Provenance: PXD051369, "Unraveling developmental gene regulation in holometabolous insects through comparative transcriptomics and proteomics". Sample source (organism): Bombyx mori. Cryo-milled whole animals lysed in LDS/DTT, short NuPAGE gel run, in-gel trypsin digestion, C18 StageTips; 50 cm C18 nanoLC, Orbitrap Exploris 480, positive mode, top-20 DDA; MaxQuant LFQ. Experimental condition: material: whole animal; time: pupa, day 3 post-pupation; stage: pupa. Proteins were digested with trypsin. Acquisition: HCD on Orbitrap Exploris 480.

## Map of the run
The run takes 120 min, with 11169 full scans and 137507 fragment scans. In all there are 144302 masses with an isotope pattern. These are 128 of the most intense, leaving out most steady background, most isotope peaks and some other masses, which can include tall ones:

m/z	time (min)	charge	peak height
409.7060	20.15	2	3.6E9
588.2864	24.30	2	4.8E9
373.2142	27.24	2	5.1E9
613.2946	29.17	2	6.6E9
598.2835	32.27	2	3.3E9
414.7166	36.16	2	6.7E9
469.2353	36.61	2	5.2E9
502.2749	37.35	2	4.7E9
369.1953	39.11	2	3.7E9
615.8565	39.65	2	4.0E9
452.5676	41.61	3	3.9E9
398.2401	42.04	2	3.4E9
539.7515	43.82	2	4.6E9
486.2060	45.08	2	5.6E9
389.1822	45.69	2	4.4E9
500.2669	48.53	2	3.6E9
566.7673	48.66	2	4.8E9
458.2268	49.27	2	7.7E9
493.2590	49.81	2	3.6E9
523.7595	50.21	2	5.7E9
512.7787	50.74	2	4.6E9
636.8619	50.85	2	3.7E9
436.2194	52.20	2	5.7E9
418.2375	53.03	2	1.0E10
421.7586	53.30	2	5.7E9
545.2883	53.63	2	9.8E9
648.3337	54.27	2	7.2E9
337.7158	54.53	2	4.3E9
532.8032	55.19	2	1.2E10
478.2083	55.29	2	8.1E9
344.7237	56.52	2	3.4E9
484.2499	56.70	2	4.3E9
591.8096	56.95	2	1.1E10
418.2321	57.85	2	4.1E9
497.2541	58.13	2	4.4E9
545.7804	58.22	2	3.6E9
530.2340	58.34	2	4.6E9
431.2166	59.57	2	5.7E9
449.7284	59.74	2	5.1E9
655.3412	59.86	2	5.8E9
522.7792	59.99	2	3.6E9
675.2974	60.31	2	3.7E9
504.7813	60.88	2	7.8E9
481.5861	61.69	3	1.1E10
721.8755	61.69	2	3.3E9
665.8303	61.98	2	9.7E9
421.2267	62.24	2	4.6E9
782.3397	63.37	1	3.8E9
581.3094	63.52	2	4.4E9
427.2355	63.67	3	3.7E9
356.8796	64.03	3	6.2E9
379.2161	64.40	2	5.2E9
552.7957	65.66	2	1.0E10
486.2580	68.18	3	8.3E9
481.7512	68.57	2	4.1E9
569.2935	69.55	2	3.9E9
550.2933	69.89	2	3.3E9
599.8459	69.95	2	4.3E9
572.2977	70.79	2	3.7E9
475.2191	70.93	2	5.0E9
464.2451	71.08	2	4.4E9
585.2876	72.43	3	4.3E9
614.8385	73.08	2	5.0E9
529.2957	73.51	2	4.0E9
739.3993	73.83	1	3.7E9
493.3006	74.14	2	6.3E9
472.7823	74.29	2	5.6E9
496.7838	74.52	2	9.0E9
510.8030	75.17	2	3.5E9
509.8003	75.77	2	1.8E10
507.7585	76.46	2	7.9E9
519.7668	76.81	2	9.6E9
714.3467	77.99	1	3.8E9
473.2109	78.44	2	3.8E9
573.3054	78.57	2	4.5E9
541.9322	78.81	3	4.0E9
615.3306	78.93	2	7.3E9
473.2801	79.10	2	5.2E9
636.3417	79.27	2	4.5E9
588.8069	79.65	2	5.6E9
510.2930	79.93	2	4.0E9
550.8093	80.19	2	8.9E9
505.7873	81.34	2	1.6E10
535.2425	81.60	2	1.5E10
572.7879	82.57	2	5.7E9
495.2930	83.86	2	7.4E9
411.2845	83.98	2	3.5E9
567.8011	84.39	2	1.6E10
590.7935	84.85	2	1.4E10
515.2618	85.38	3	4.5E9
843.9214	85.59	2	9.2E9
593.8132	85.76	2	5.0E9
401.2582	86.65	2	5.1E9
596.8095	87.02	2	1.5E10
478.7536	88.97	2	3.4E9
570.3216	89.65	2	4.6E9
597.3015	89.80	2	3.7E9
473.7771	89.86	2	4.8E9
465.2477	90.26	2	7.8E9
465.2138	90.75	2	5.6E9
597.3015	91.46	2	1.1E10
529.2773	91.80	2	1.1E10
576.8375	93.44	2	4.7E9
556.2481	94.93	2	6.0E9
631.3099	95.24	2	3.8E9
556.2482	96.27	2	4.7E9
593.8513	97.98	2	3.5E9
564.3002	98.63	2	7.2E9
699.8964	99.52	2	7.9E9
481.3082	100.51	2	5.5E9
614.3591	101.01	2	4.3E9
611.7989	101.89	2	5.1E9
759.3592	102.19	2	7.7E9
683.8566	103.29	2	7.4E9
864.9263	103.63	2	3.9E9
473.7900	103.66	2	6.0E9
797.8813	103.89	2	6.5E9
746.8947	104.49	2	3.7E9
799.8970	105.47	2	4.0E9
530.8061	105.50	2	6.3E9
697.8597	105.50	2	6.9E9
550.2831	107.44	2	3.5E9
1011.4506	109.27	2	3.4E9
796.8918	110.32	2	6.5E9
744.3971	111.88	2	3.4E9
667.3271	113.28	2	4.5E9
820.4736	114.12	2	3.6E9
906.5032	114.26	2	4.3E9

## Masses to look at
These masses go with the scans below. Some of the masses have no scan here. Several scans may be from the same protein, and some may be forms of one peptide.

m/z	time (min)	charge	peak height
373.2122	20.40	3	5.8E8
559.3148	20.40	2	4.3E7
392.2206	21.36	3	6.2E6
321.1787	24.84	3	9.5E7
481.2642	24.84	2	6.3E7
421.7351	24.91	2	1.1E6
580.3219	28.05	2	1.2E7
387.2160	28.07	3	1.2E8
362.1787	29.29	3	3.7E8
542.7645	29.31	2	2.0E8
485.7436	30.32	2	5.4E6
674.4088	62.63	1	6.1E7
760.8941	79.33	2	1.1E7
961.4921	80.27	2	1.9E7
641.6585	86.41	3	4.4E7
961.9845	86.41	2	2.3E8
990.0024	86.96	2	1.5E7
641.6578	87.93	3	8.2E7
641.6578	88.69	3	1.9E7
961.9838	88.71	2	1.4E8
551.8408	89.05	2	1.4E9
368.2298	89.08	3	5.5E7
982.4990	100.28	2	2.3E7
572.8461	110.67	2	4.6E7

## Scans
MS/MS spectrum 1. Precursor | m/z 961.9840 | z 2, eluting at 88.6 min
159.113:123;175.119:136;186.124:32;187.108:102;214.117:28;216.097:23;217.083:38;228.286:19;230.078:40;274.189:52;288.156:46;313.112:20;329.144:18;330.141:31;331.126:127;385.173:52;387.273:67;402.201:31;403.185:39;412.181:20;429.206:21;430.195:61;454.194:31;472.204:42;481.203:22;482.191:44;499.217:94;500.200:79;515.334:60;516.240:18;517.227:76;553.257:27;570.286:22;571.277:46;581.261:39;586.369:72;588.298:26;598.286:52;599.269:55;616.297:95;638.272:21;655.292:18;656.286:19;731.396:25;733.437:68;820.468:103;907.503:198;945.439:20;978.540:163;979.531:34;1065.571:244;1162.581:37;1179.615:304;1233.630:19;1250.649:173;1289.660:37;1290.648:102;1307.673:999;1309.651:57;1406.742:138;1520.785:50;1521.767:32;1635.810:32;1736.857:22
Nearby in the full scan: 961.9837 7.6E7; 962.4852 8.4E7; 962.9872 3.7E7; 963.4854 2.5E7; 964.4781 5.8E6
Matched peaks:
159.11 a2
175.12 y1
186.12 int NV-CO
187.11 b2
214.12 int NV
217.08 int TN(+0.98)
230.08 int N(+0.98)N
274.19 y2
288.16 b3
329.14 int N(+0.98)NV
330.14 int GANS
331.13 int TN(+0.98)N
385.17 b4-H2O
387.27 y3
403.19 b4
430.20 int VTN(+0.98)N
499.22 b5-H2O
500.20 b5-NH3
515.33 y4
517.23 b5
586.37 y5
588.30 a6
598.29 b6-H2O
599.27 b6-NH3
616.30 b6
656.29 b7-NH3
733.44 y6
820.47 y7
907.50 y8
978.54 y9
1065.57 y10
1162.58 y11-NH3
1179.62 y11
1233.63 y12-NH3
1250.65 y12
1289.66 y13-H2O
1290.65 y13-NH3
1307.67 y13
1406.74 y14
1520.79 y15
1635.81 y16
1736.86 y17
Putative peptide: SVTN(+0.98)NVGANSASSFAQLVR
Chance of being right: 0.95
From: Apolipophorins (A0A8R2AHC4)

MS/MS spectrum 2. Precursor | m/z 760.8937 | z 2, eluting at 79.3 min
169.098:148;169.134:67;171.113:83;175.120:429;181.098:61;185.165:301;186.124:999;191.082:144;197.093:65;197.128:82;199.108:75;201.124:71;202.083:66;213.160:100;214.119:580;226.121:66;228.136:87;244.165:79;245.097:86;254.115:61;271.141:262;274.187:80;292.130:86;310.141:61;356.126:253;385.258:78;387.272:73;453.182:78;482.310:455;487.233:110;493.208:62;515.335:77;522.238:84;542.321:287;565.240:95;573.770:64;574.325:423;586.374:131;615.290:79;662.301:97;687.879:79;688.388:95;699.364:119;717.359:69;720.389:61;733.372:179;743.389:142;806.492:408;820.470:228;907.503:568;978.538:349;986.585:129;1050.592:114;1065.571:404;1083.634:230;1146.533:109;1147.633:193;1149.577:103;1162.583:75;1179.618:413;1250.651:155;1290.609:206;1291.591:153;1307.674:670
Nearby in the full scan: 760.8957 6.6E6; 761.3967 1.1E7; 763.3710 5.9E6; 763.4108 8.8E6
Compared with scan 1, the neutral mass is about 402.18 Da lighter. The peaks in common include scan 1's y5, y7, y8, y9, y10, y11, y12 and y13. Moved by the same mass: scan 1's b6 to 214.12 (b2 here).
Matched peaks:
175.12 y1
185.17 int LV-CO
186.12 a2
197.09 b2-NH3
202.08 int NS
213.16 int LV
214.12 b2
228.14 int VGA
254.12 b3-NH3
271.14 b3
274.19 y2
387.27 y3
515.34 y4
586.37 y5
820.47 y7
907.50 y8
978.54 y9
1065.57 y10
1162.58 y11-NH3
1179.62 y11
1250.65 y12
1307.67 y13
Putative peptide: NVGANSASSFAQLVR
Chance of being right: 0.99
From: Apolipophorins (A0A8R2AHC4)

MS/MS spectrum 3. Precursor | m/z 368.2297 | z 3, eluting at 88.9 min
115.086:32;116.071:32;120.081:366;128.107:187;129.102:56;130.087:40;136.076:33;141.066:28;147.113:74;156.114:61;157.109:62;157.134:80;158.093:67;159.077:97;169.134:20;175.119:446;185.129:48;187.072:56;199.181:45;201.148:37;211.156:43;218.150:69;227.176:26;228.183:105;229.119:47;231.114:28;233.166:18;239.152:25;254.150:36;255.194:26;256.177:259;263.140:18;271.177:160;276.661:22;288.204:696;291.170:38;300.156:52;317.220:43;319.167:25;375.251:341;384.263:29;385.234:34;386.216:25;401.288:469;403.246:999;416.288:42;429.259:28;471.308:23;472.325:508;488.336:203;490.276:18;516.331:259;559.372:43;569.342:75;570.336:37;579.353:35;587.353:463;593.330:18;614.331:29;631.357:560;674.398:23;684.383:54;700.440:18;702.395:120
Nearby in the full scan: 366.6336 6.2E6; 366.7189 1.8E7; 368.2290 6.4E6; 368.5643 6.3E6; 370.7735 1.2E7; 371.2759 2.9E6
Matched peaks:
120.08 b2-NH3 2+
157.11 y1-H2O
157.13 int AL-CO
158.09 y1-NH3
159.08 int DA-CO
175.12 y1
185.13 int AL
187.07 int DA
199.18 int LL-CO
201.15 y3 2+
227.18 int LL
228.18 a2
229.12 int LD
239.15 b2-NH3
256.18 b2
271.18 y2-NH3
288.20 y2
300.16 int LDA
375.25 a3
384.26 y3-NH3
385.23 b3-H2O
386.22 b3-NH3
401.29 y3
403.25 b3
472.33 y4
488.34 a4
516.33 b4
569.34 y5-H2O
587.35 y5
614.33 b5-NH3
631.36 b5
674.40 a6
684.38 b6-H2O
700.44 y6
702.40 b6
Putative peptide: RVFLDALLR
Chance of being right: 0.99
From: Apolipophorins (A0A8R2AHC4)

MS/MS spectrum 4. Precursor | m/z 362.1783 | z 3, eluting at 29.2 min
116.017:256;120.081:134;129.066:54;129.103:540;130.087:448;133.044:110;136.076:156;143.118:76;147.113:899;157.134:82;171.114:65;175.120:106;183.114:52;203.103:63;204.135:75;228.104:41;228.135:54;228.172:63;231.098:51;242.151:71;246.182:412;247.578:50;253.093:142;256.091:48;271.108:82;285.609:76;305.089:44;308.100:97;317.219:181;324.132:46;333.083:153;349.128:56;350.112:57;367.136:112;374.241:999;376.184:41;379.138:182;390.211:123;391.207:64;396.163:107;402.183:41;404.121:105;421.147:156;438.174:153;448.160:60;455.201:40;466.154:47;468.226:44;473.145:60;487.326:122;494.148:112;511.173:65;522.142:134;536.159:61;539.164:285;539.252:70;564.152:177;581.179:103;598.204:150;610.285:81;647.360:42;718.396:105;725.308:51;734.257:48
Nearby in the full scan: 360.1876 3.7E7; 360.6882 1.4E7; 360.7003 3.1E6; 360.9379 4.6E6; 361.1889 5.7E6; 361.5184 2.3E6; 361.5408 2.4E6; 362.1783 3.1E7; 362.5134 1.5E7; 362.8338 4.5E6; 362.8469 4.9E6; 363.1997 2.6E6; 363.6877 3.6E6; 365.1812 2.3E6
Matched peaks:
129.07 int GA
129.10 y1-H2O
130.09 y1-NH3
133.04 imm. C(cam)
143.12 int LG-CO
147.11 y1
171.11 int LG
228.14 int GAV
228.17 y2-H2O
242.15 int LGA
246.18 y2
253.09 int DH
317.22 y3
324.13 int DHA
349.13 b3-H2O
350.11 b3-NH3
367.14 b3
374.24 y4
402.18 int AC(+57.02)LG
421.15 b4-NH3
438.17 b4
487.33 y5
581.18 b5-NH3
598.20 b5
647.36 y6
718.40 y7
Putative peptide: NDHAC(+57.02)LGAVK
Chance of being right: 0.99
From: Apolipophorins (A0A8R2AHC4)

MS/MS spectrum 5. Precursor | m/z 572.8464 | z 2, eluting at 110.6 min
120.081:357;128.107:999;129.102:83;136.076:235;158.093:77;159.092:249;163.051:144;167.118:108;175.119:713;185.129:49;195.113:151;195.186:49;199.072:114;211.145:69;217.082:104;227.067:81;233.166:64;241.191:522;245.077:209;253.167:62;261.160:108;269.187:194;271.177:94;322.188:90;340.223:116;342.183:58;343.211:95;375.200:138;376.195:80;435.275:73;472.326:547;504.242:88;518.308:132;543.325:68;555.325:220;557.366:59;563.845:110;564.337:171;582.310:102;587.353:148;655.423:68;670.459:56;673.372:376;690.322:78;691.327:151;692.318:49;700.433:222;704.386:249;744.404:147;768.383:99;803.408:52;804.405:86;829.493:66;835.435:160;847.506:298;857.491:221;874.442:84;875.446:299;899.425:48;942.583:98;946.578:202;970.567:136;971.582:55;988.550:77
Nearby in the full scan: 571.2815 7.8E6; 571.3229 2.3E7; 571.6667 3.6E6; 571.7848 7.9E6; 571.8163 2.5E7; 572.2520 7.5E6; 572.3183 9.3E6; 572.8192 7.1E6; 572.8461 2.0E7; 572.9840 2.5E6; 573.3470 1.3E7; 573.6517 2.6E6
Against scan 3, the neutral mass is about 42.01 Da heavier. Shared peaks include scan 3's y1, y4, y5 and y6. Moved by the same mass: scan 3's b5 to 673.37, b6 to 744.40.
Matched peaks:
120.08 imm. F
158.09 y1-NH3
175.12 y1
271.18 y2-NH3
472.33 y4
563.85 p-H2O 2+
564.34 p-NH3 2+
587.35 y5
673.37 b5
700.43 y6
744.40 b6
829.49 y7-H2O
847.51 y7
857.49 b7
942.58 a8
946.58 y8
970.57 b8
Putative peptide: (+42.01)-RVFLDALLR
Chance of being right: 0.85
From: Apolipophorins (A0A8R2AHC4)

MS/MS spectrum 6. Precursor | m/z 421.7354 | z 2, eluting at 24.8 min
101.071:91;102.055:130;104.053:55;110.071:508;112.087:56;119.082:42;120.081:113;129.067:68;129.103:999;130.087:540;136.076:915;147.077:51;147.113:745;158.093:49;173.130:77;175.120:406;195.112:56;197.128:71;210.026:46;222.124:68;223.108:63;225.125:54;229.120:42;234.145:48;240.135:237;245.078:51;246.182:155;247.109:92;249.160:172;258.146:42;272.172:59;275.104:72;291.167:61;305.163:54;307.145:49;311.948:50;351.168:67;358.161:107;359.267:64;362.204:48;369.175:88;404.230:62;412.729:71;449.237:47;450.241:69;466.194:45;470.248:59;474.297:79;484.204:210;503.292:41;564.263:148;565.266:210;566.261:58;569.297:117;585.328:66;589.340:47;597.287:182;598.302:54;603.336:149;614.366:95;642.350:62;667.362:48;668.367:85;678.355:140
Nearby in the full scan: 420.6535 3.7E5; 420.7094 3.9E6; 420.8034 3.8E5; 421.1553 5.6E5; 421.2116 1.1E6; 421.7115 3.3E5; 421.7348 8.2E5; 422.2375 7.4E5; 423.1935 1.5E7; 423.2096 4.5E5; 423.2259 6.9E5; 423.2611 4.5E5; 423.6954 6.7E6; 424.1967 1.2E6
Matched peaks:
102.06 imm. E
129.10 y1-H2O
130.09 y1-NH3
147.11 y1
222.12 b2-H2O
223.11 b2-NH3
240.14 b2
246.18 y2
351.17 b3-H2O
358.16 int EDL
359.27 y3
369.18 b3
412.73 p-H2O 2+
466.19 b4-H2O
474.30 y4
484.20 b4
569.30 a5
585.33 y5-H2O
597.29 b5
603.34 y5
678.36 b6-H2O
Putative peptide: E(-18.01)KEDLVK
Chance of being right: 0.90
From: Apolipophorins (A0A8R2AHC4)

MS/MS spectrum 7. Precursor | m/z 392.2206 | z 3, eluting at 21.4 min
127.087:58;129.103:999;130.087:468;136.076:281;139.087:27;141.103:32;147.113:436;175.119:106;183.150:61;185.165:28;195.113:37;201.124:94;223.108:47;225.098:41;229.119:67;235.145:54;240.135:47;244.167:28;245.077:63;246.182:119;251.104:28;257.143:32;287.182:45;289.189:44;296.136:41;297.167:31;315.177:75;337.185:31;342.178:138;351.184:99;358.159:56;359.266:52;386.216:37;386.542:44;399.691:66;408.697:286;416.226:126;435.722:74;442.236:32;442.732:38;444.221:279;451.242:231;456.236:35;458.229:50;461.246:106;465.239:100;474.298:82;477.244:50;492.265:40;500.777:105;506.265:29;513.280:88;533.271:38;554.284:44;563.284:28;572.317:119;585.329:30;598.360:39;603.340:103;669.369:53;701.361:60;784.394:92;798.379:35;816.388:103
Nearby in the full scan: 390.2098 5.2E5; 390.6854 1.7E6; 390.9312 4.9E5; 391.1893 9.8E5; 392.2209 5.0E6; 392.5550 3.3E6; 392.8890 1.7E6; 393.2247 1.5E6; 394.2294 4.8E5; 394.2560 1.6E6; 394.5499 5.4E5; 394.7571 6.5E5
Relative to scan 6, the neutral mass is about 332.18 Da heavier. The peaks in common include that scan's y1, y2, y3, y4 and y5. Shifted by that mass: that scan's b2 to 572.32 (b4 here), b3 to 701.36 (b5 here), b4 to 816.39 (b6 here).
Matched peaks:
129.10 y1-H2O
130.09 y1-NH3
147.11 y1
201.12 int DL-CO
229.12 int DL
245.08 int ED
246.18 y2
287.18 a2
297.17 b2-H2O
315.18 b2
342.18 b5-H2O 2+
351.18 b5 2+
358.16 int EDL
359.27 y3
386.22 p-H2O 3+
386.54 p-NH3 3+
399.69 b6-H2O 2+
408.70 b6 2+
416.23 a3
444.22 b3
456.24 b7-H2O 2+
465.24 b7 2+
474.30 y4
506.27 b8-NH3 2+
572.32 b4
585.33 y5-H2O
603.34 y5
701.36 b5
798.38 b6-H2O
816.39 b6
Putative peptide: (+57.02)-RTEKEDLVK
Chance of being right: 0.70
From: Apolipophorins (A0A8R2AHC4), if the peptide is right

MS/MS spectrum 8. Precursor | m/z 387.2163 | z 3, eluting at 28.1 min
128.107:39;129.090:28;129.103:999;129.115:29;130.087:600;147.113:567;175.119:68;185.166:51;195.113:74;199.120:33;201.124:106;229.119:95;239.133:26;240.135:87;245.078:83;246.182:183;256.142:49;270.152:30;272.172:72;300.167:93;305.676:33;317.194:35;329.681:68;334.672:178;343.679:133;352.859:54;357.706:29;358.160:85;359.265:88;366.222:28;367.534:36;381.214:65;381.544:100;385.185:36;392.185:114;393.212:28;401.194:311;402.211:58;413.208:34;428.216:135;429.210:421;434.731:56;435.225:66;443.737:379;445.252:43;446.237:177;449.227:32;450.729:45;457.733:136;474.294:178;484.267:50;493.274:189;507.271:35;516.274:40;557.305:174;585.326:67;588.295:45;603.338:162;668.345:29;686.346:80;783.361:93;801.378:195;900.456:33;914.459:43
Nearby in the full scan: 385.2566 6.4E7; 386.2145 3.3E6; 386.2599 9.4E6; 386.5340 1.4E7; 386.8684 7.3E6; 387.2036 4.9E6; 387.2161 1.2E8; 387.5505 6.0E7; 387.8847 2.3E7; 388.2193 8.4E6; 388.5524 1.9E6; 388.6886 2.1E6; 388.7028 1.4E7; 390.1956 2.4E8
Relative to scan 6, this peptide measures about 317.17 Da heavier. Shared peaks include that scan's y1, y2, y3, y4 and y5. Moved by the same mass: scan 6's b2 to 557.31 (b4 here), b3 to 686.35 (b5 here), b4 to 801.38 (b6 here), b5 to 914.46 (b7 here).
Matched peaks:
129.10 y1-H2O
129.12 imm. R
130.09 y1-NH3
147.11 y1
199.12 b1
201.12 int DL-CO
229.12 int DL
245.08 int ED
246.18 y2
270.15 b4-H2O 2+
272.17 a2
300.17 b2
334.67 b5-H2O 2+
343.68 b5 2+
357.71 y6-NH3 2+
358.16 int EDL
359.27 y3
366.22 y6 2+
381.21 p-H2O 3+
381.54 p-NH3 3+
392.19 b6-H2O 2+
401.19 b6 2+
429.21 b3
449.23 b7-NH3 2+
457.73 b7 2+
474.29 y4
507.27 b8 2+
557.31 b4
585.33 y5-H2O
603.34 y5
668.35 b5-H2O
686.35 b5
783.36 b6-H2O
801.38 b6
914.46 b7
Putative peptide: (+42.01)-RTEKEDLVK
Chance of being right: 0.90
From: Apolipophorins (A0A8R2AHC4)

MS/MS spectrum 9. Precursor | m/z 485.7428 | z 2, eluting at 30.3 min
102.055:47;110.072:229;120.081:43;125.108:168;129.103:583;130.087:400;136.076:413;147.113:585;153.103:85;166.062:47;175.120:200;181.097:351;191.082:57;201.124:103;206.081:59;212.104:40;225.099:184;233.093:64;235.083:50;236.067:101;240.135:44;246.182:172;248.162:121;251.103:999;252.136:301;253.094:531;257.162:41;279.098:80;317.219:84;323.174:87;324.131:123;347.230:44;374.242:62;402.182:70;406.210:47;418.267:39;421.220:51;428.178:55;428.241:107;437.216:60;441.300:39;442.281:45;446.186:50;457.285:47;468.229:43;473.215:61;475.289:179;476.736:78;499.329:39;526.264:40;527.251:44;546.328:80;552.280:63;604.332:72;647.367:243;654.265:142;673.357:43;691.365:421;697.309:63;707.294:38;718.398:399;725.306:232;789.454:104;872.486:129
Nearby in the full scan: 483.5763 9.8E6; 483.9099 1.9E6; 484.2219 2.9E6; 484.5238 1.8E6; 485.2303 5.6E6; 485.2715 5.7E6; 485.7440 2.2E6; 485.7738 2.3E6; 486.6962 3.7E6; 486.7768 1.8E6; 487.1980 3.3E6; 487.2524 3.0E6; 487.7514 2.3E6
Relative to scan 4, the neutral mass is about 114.04 Da lighter. Shared peaks include scan 4's y1, y2, y3, y4 and y7. Shifted by that mass: that scan's b3 to 253.09 (b2 here), b4 to 324.13 (b3 here).
Matched peaks:
110.07 imm. H
129.10 y1-H2O
130.09 y1-NH3
147.11 y1
225.10 a2
235.08 b2-H2O
246.18 y2
253.09 b2
317.22 y3
324.13 b3
374.24 y4
402.18 int AC(+57.02)LG
476.74 p-H2O 2+
654.27 b6
697.31 a7
707.29 b7-H2O
718.40 y7
725.31 b7
Putative peptide: DHAC(+57.02)LGAVK
Chance of being right: 0.99
From: Apolipophorins (A0A8R2AHC4)

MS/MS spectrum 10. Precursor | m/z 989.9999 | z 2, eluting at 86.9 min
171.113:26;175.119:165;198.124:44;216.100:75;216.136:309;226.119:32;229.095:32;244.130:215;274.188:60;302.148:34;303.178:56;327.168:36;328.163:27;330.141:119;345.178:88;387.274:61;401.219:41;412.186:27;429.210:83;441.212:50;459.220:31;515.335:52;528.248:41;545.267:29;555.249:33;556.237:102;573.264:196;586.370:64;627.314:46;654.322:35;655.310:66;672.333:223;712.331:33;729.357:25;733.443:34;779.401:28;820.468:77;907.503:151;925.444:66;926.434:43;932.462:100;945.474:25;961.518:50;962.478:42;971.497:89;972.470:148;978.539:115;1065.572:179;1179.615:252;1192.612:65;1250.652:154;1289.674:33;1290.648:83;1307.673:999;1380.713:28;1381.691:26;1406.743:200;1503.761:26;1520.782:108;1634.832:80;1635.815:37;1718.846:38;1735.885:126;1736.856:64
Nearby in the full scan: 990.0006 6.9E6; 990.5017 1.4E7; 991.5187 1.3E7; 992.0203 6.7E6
Matched peaks:
175.12 y1
216.10 int TN
216.14 a2
226.12 b2-H2O
229.10 int NN
244.13 b2
274.19 y2
327.17 b3-H2O
328.16 int NNV
330.14 int TNN
345.18 b3
387.27 y3
429.21 int VTNN
441.21 b4-H2O
459.22 b4
515.34 y4
545.27 a5
555.25 b5-H2O
556.24 b5-NH3
573.26 b5
586.37 y5
654.32 b6-H2O
655.31 b6-NH3
672.33 b6
712.33 b7-NH3
729.36 b7
733.44 y6
820.47 y7
907.50 y8
961.52 y9-NH3
978.54 y9
1065.57 y10
1179.62 y11
1250.65 y12
1289.67 y13-H2O
1290.65 y13-NH3
1307.67 y13
1406.74 y14
1503.76 y15-NH3
1520.78 y15
1634.83 y16
1718.85 y17-NH3
1735.89 y17
Putative peptide: (+57.02)-SVTNNVGANSASSFAQLVR
Chance of being right: 0.25
From: Apolipophorins (A0A8R2AHC4), if the peptide is right

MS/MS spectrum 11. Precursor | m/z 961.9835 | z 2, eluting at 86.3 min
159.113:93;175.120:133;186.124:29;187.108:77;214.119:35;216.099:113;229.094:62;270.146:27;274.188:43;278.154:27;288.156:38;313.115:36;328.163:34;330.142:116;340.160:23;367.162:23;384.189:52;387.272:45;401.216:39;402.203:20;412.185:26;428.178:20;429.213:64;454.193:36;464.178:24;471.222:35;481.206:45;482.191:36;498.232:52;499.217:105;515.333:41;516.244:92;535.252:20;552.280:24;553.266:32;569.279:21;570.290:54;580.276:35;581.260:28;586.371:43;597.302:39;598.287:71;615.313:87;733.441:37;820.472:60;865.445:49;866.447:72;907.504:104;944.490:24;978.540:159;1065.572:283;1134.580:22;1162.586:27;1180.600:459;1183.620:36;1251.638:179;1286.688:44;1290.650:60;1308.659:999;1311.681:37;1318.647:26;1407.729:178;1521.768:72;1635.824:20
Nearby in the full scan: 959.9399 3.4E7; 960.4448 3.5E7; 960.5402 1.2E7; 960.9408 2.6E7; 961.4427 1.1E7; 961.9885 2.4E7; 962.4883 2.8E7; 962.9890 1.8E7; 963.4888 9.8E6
Same precursor as scan 1, but 2 min earlier. A modification may sit on another residue here, which would move the fragments between the two sites. Shared peaks include that scan's y4, y5, y6, y7, y8, y9, y10 and y16.
Matched peaks:
159.11 a2
175.12 y1
186.12 int NV-CO
187.11 b2
214.12 int NV
216.10 int TN
229.09 int NN
270.15 b3-H2O
274.19 y2
288.16 b3
328.16 int NNV
330.14 int TNN
384.19 b4-H2O
387.27 y3
402.20 b4
429.21 int VTNN
498.23 b5-H2O
499.22 b5-NH3
515.33 y4
516.24 b5
586.37 y5
597.30 b6-H2O
598.29 b6-NH3
615.31 b6
733.44 y6
820.47 y7
907.50 y8
978.54 y9
1065.57 y10
1162.59 y11-H2O
1180.60 y11
1251.64 y12
1290.65 y13-H2O
1308.66 y13
1407.73 y14
1521.77 y15
1635.82 y16
Putative peptide: SVTNNVGAN(+0.98)SASSFAQLVR
Chance of being right: 0.99
From: Apolipophorins (A0A8R2AHC4)

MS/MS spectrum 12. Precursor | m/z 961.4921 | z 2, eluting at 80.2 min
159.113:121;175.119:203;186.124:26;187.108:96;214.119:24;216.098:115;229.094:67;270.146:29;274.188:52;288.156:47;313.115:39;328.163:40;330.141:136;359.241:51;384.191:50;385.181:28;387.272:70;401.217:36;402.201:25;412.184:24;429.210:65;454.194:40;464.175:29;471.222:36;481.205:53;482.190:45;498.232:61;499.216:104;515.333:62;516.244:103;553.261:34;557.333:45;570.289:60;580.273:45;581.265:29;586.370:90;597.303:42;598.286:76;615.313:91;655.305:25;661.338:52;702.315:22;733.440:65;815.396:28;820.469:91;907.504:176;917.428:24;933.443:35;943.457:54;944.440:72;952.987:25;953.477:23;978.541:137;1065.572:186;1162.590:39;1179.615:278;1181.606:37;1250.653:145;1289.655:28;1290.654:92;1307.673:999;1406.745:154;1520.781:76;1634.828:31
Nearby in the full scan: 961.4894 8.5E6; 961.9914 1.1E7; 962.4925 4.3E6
Compared with scan 11, the neutral mass is about 0.98 Da lighter. The peaks in common include that scan's y3, y4, y5, y6, y7, y8, y9 and y10. Moved by the same mass: that scan's y11 to 1179.62, y12 to 1250.65, y13 to 1307.67, y14 to 1406.75, y15 to 1520.78.
Matched peaks:
159.11 a2
175.12 y1
186.12 int NV-CO
187.11 b2
214.12 int NV
216.10 int TN
229.09 int NN
270.15 b3-H2O
274.19 y2
288.16 b3
328.16 int NNV
330.14 int TNN
384.19 b4-H2O
385.18 int NNVG
387.27 y3
402.20 b4
429.21 int VTNN
498.23 b5-H2O
499.22 b5-NH3
515.33 y4
516.24 b5
586.37 y5
597.30 b6-H2O
598.29 b6-NH3
615.31 b6
655.31 b7-NH3
733.44 y6
820.47 y7
907.50 y8
944.44 b10
952.99 p-NH3 2+
978.54 y9
1065.57 y10
1162.59 y11-NH3
1179.62 y11
1250.65 y12
1289.66 y13-H2O
1290.65 y13-NH3
1307.67 y13
1406.75 y14
1520.78 y15
1634.83 y16
Putative peptide: SVTNNVGANSASSFAQLVR
Chance of being right: 0.99
From: Apolipophorins (A0A8R2AHC4)

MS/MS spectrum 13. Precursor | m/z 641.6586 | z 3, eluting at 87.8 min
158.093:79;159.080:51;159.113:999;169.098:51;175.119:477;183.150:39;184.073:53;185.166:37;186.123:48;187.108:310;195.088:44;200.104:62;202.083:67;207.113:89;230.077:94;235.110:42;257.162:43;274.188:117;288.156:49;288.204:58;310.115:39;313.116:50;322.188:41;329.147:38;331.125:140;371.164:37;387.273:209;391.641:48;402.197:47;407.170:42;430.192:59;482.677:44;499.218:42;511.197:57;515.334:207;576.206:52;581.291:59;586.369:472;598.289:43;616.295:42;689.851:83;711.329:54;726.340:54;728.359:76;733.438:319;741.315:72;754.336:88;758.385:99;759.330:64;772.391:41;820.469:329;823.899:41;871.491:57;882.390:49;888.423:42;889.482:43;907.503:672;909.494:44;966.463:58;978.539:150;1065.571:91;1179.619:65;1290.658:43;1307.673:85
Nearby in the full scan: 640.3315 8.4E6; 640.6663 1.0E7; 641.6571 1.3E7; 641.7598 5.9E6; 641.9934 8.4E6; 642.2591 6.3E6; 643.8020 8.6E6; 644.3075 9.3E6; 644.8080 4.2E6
The same neutral mass as scan 1, at another charge. A modification may sit on another residue here, which would move the fragments between the two sites. Recurring here: that scan's y5, y6, y7, y8, y9, y10, y11 and y13.
Matched peaks:
158.09 y1-NH3
159.11 a2
169.10 b2-H2O
175.12 y1
184.07 int NS-H2O
187.11 b2
200.10 int AQ
202.08 int NS
207.11 int SF-CO
230.08 int NN(+0.98)
235.11 int SF
257.16 y2-NH3
274.19 y2
288.16 b3
313.12 int TNN(+0.98)-H2O
329.15 int NN(+0.98)V
331.13 int TNN(+0.98)
387.27 y3
402.20 b4
430.19 int VTNN(+0.98)
499.22 b5-H2O
515.33 y4
586.37 y5
598.29 b6-H2O
616.30 b6
726.34 b8-H2O
733.44 y6
820.47 y7
907.50 y8
978.54 y9
1065.57 y10
1179.62 y11
1290.66 y13-NH3
1307.67 y13
Putative peptide: SVTNN(+0.98)VGANSASSFAQLVR
Chance of being right: 0.75
Alternatives: SVTN(+0.98)NVGANSASSFAQLVR (prob. 0.20)
From: Apolipophorins (A0A8R2AHC4)

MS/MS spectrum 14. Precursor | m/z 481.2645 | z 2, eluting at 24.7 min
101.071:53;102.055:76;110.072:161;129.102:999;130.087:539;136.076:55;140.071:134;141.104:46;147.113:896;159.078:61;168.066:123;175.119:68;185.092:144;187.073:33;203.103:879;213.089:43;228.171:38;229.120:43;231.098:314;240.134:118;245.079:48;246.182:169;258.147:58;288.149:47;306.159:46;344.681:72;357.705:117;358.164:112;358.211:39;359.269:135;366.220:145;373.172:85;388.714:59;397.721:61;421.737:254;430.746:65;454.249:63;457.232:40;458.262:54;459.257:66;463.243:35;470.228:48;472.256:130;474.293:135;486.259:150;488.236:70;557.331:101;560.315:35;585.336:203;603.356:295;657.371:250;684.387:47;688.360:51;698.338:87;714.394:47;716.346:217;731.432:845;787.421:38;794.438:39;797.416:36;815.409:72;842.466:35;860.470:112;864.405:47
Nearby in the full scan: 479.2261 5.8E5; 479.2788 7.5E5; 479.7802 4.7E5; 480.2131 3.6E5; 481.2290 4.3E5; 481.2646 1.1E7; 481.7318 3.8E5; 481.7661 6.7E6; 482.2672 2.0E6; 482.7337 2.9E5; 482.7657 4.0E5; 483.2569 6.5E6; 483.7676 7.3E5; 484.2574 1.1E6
Against scan 6, the neutral mass is about 119.06 Da heavier. Recurring here: that scan's y1, y2, y3 and y4. Moved by the same mass: scan 6's b3 to 488.24 (b4 here), b5 to 716.35 (b6 here).
Matched peaks:
102.06 imm. E
129.10 y1-H2O
130.09 y1-NH3
147.11 y1
203.10 a2
213.09 b2-H2O
228.17 y2-H2O
229.12 int DL
231.10 b2
240.13 int EK-H2O
245.08 int ED
246.18 y2
258.15 int EK
357.71 y6-NH3 2+
358.16 int EDL
359.27 y3
366.22 y6 2+
373.17 int KED
421.74 y7-H2O 2+
430.75 y7 2+
457.23 int EDLV
470.23 b4-H2O
472.26 p-H2O 2+
474.29 y4
486.26 int KEDL
488.24 b4
698.34 b6-H2O
716.35 b6
731.43 y6
787.42 a7
797.42 b7-H2O
815.41 b7
842.47 y7-H2O
860.47 y7
Putative peptide: TEKEDLVK
Chance of being right: 0.99
From: Apolipophorins (A0A8R2AHC4)

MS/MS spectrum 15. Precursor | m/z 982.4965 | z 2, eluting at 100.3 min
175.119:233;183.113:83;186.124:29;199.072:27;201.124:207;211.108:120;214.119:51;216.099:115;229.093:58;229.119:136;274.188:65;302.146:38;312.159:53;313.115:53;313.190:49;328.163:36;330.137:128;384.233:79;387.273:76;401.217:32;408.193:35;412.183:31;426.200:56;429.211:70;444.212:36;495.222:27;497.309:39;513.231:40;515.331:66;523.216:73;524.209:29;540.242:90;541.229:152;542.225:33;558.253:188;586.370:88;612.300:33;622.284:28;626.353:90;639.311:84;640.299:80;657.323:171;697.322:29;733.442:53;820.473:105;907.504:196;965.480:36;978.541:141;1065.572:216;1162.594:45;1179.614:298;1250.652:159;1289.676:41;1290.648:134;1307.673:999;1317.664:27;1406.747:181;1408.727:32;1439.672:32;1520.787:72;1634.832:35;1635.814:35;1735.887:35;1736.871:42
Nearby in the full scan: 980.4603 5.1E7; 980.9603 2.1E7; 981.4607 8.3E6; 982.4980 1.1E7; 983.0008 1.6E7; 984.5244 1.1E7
Matched peaks:
175.12 y1
186.12 int NV-CO
201.12 a2
211.11 b2-H2O
214.12 int NV
216.10 int TN
229.09 int NN
229.12 b2
274.19 y2
312.16 b3-H2O
313.19 int AQL
328.16 int NNV
387.27 y3
426.20 b4-H2O
429.21 int VTNN
444.21 b4
515.33 y4
540.24 b5-H2O
541.23 b5-NH3
558.25 b5
586.37 y5
639.31 b6-H2O
640.30 b6-NH3
657.32 b6
697.32 b7-NH3
733.44 y6
820.47 y7
907.50 y8
978.54 y9
1065.57 y10
1162.59 y11-NH3
1179.61 y11
1250.65 y12
1289.68 y13-H2O
1290.65 y13-NH3
1307.67 y13
1406.75 y14
1520.79 y15
1634.83 y16
1735.89 y17
Putative peptide: (+42.01)-SVTNNVGANSASSFAQLVR
Chance of being right: 0.45
From: Apolipophorins (A0A8R2AHC4), if the peptide is right

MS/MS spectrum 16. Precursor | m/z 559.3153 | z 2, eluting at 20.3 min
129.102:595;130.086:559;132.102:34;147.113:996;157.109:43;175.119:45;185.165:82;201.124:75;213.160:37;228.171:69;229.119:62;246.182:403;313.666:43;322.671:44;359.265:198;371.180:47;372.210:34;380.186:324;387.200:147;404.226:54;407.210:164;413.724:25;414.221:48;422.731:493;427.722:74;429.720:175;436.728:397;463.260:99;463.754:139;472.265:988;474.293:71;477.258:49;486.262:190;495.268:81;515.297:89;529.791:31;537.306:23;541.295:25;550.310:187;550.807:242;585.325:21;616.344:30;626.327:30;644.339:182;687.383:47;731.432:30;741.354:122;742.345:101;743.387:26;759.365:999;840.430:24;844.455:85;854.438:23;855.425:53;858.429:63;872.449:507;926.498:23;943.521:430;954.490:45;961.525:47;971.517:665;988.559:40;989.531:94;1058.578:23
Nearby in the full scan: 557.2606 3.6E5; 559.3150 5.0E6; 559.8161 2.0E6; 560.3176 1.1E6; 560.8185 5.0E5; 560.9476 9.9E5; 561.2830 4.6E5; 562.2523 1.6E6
Relative to scan 8, this peptide measures about 42.01 Da lighter. Shared peaks include scan 8's y1, y2, y3 and y4. Moved by the same mass, divided by the ion's charge: that scan's b3 to 387.20, b4 to 515.30, b5 to 644.34, b5 2+ to 322.67, b6 to 759.37.
Matched peaks:
129.10 y1-H2O
130.09 y1-NH3
147.11 y1
185.17 int LV-CO
201.12 int DL-CO
213.16 int LV
228.17 y2-H2O
229.12 int DL
246.18 y2
313.67 b5-H2O 2+
322.67 b5 2+
359.27 y3
371.18 b6-H2O 2+
380.19 b6 2+
387.20 b3
427.72 b7-H2O 2+
436.73 b7 2+
474.29 y4
477.26 b8-H2O 2+
486.26 b8 2+
515.30 b4
550.31 p-H2O 2+
550.81 p-NH3 2+
585.33 y5-H2O
616.34 a5
626.33 b5-H2O
644.34 b5
731.43 y6
741.35 b6-H2O
742.35 b6-NH3
759.37 b6
844.46 a7
854.44 b7-H2O
855.43 b7-NH3
872.45 b7
943.52 a8
954.49 b8-NH3
961.53 y8
971.52 b8
Putative peptide: RTEKEDLVK
Chance of being right: 0.99
From: Apolipophorins (A0A8R2AHC4)

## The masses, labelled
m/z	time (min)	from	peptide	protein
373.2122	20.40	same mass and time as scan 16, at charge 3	RTEKEDLVK	Apolipophorins (A0A8R2AHC4)
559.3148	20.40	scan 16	RTEKEDLVK	Apolipophorins (A0A8R2AHC4)
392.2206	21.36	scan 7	(+57.02)-RTEKEDLVK (uncertain)	Apolipophorins (A0A8R2AHC4), if the peptide is right
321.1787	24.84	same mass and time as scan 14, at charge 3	TEKEDLVK	Apolipophorins (A0A8R2AHC4)
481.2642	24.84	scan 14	TEKEDLVK	Apolipophorins (A0A8R2AHC4)
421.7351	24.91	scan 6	E(-18.01)KEDLVK	Apolipophorins (A0A8R2AHC4)
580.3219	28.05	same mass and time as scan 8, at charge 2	(+42.01)-RTEKEDLVK	Apolipophorins (A0A8R2AHC4)
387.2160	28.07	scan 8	(+42.01)-RTEKEDLVK	Apolipophorins (A0A8R2AHC4)
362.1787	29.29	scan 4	NDHAC(+57.02)LGAVK	Apolipophorins (A0A8R2AHC4)
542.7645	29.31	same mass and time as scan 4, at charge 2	NDHAC(+57.02)LGAVK	Apolipophorins (A0A8R2AHC4)
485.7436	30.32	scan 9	DHAC(+57.02)LGAVK	Apolipophorins (A0A8R2AHC4)
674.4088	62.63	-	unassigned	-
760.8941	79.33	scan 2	NVGANSASSFAQLVR	Apolipophorins (A0A8R2AHC4)
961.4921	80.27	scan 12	SVTNNVGANSASSFAQLVR	Apolipophorins (A0A8R2AHC4)
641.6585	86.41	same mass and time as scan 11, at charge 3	SVTNNVGAN(+0.98)SASSFAQLVR	Apolipophorins (A0A8R2AHC4)
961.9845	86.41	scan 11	SVTNNVGAN(+0.98)SASSFAQLVR	Apolipophorins (A0A8R2AHC4)
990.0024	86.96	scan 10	(+57.02)-SVTNNVGANSASSFAQLVR (only a guess)	Apolipophorins (A0A8R2AHC4), if the peptide is right
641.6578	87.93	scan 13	SVTNN(+0.98)VGANSASSFAQLVR (site uncertain)	Apolipophorins (A0A8R2AHC4)
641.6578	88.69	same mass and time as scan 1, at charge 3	SVTN(+0.98)NVGANSASSFAQLVR	Apolipophorins (A0A8R2AHC4)
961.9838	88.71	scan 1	SVTN(+0.98)NVGANSASSFAQLVR	Apolipophorins (A0A8R2AHC4)
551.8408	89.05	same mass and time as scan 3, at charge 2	RVFLDALLR	Apolipophorins (A0A8R2AHC4)
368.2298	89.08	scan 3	RVFLDALLR	Apolipophorins (A0A8R2AHC4)
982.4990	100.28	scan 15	(+42.01)-SVTNNVGANSASSFAQLVR (only a guess)	Apolipophorins (A0A8R2AHC4), if the peptide is right
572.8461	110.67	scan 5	(+42.01)-RVFLDALLR	Apolipophorins (A0A8R2AHC4)

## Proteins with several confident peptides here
- Scans 1, 2, 3, 4, 5, 6, 8, 9, 11, 12, 13, 14 and 16: 8 peptides of Apolipophorins (A0A8R2AHC4). These scans cover residues 290-299, 304-322, 326-334 and 347-355 of its 3317 residues. Scans 7, 10 and 15 may belong here too.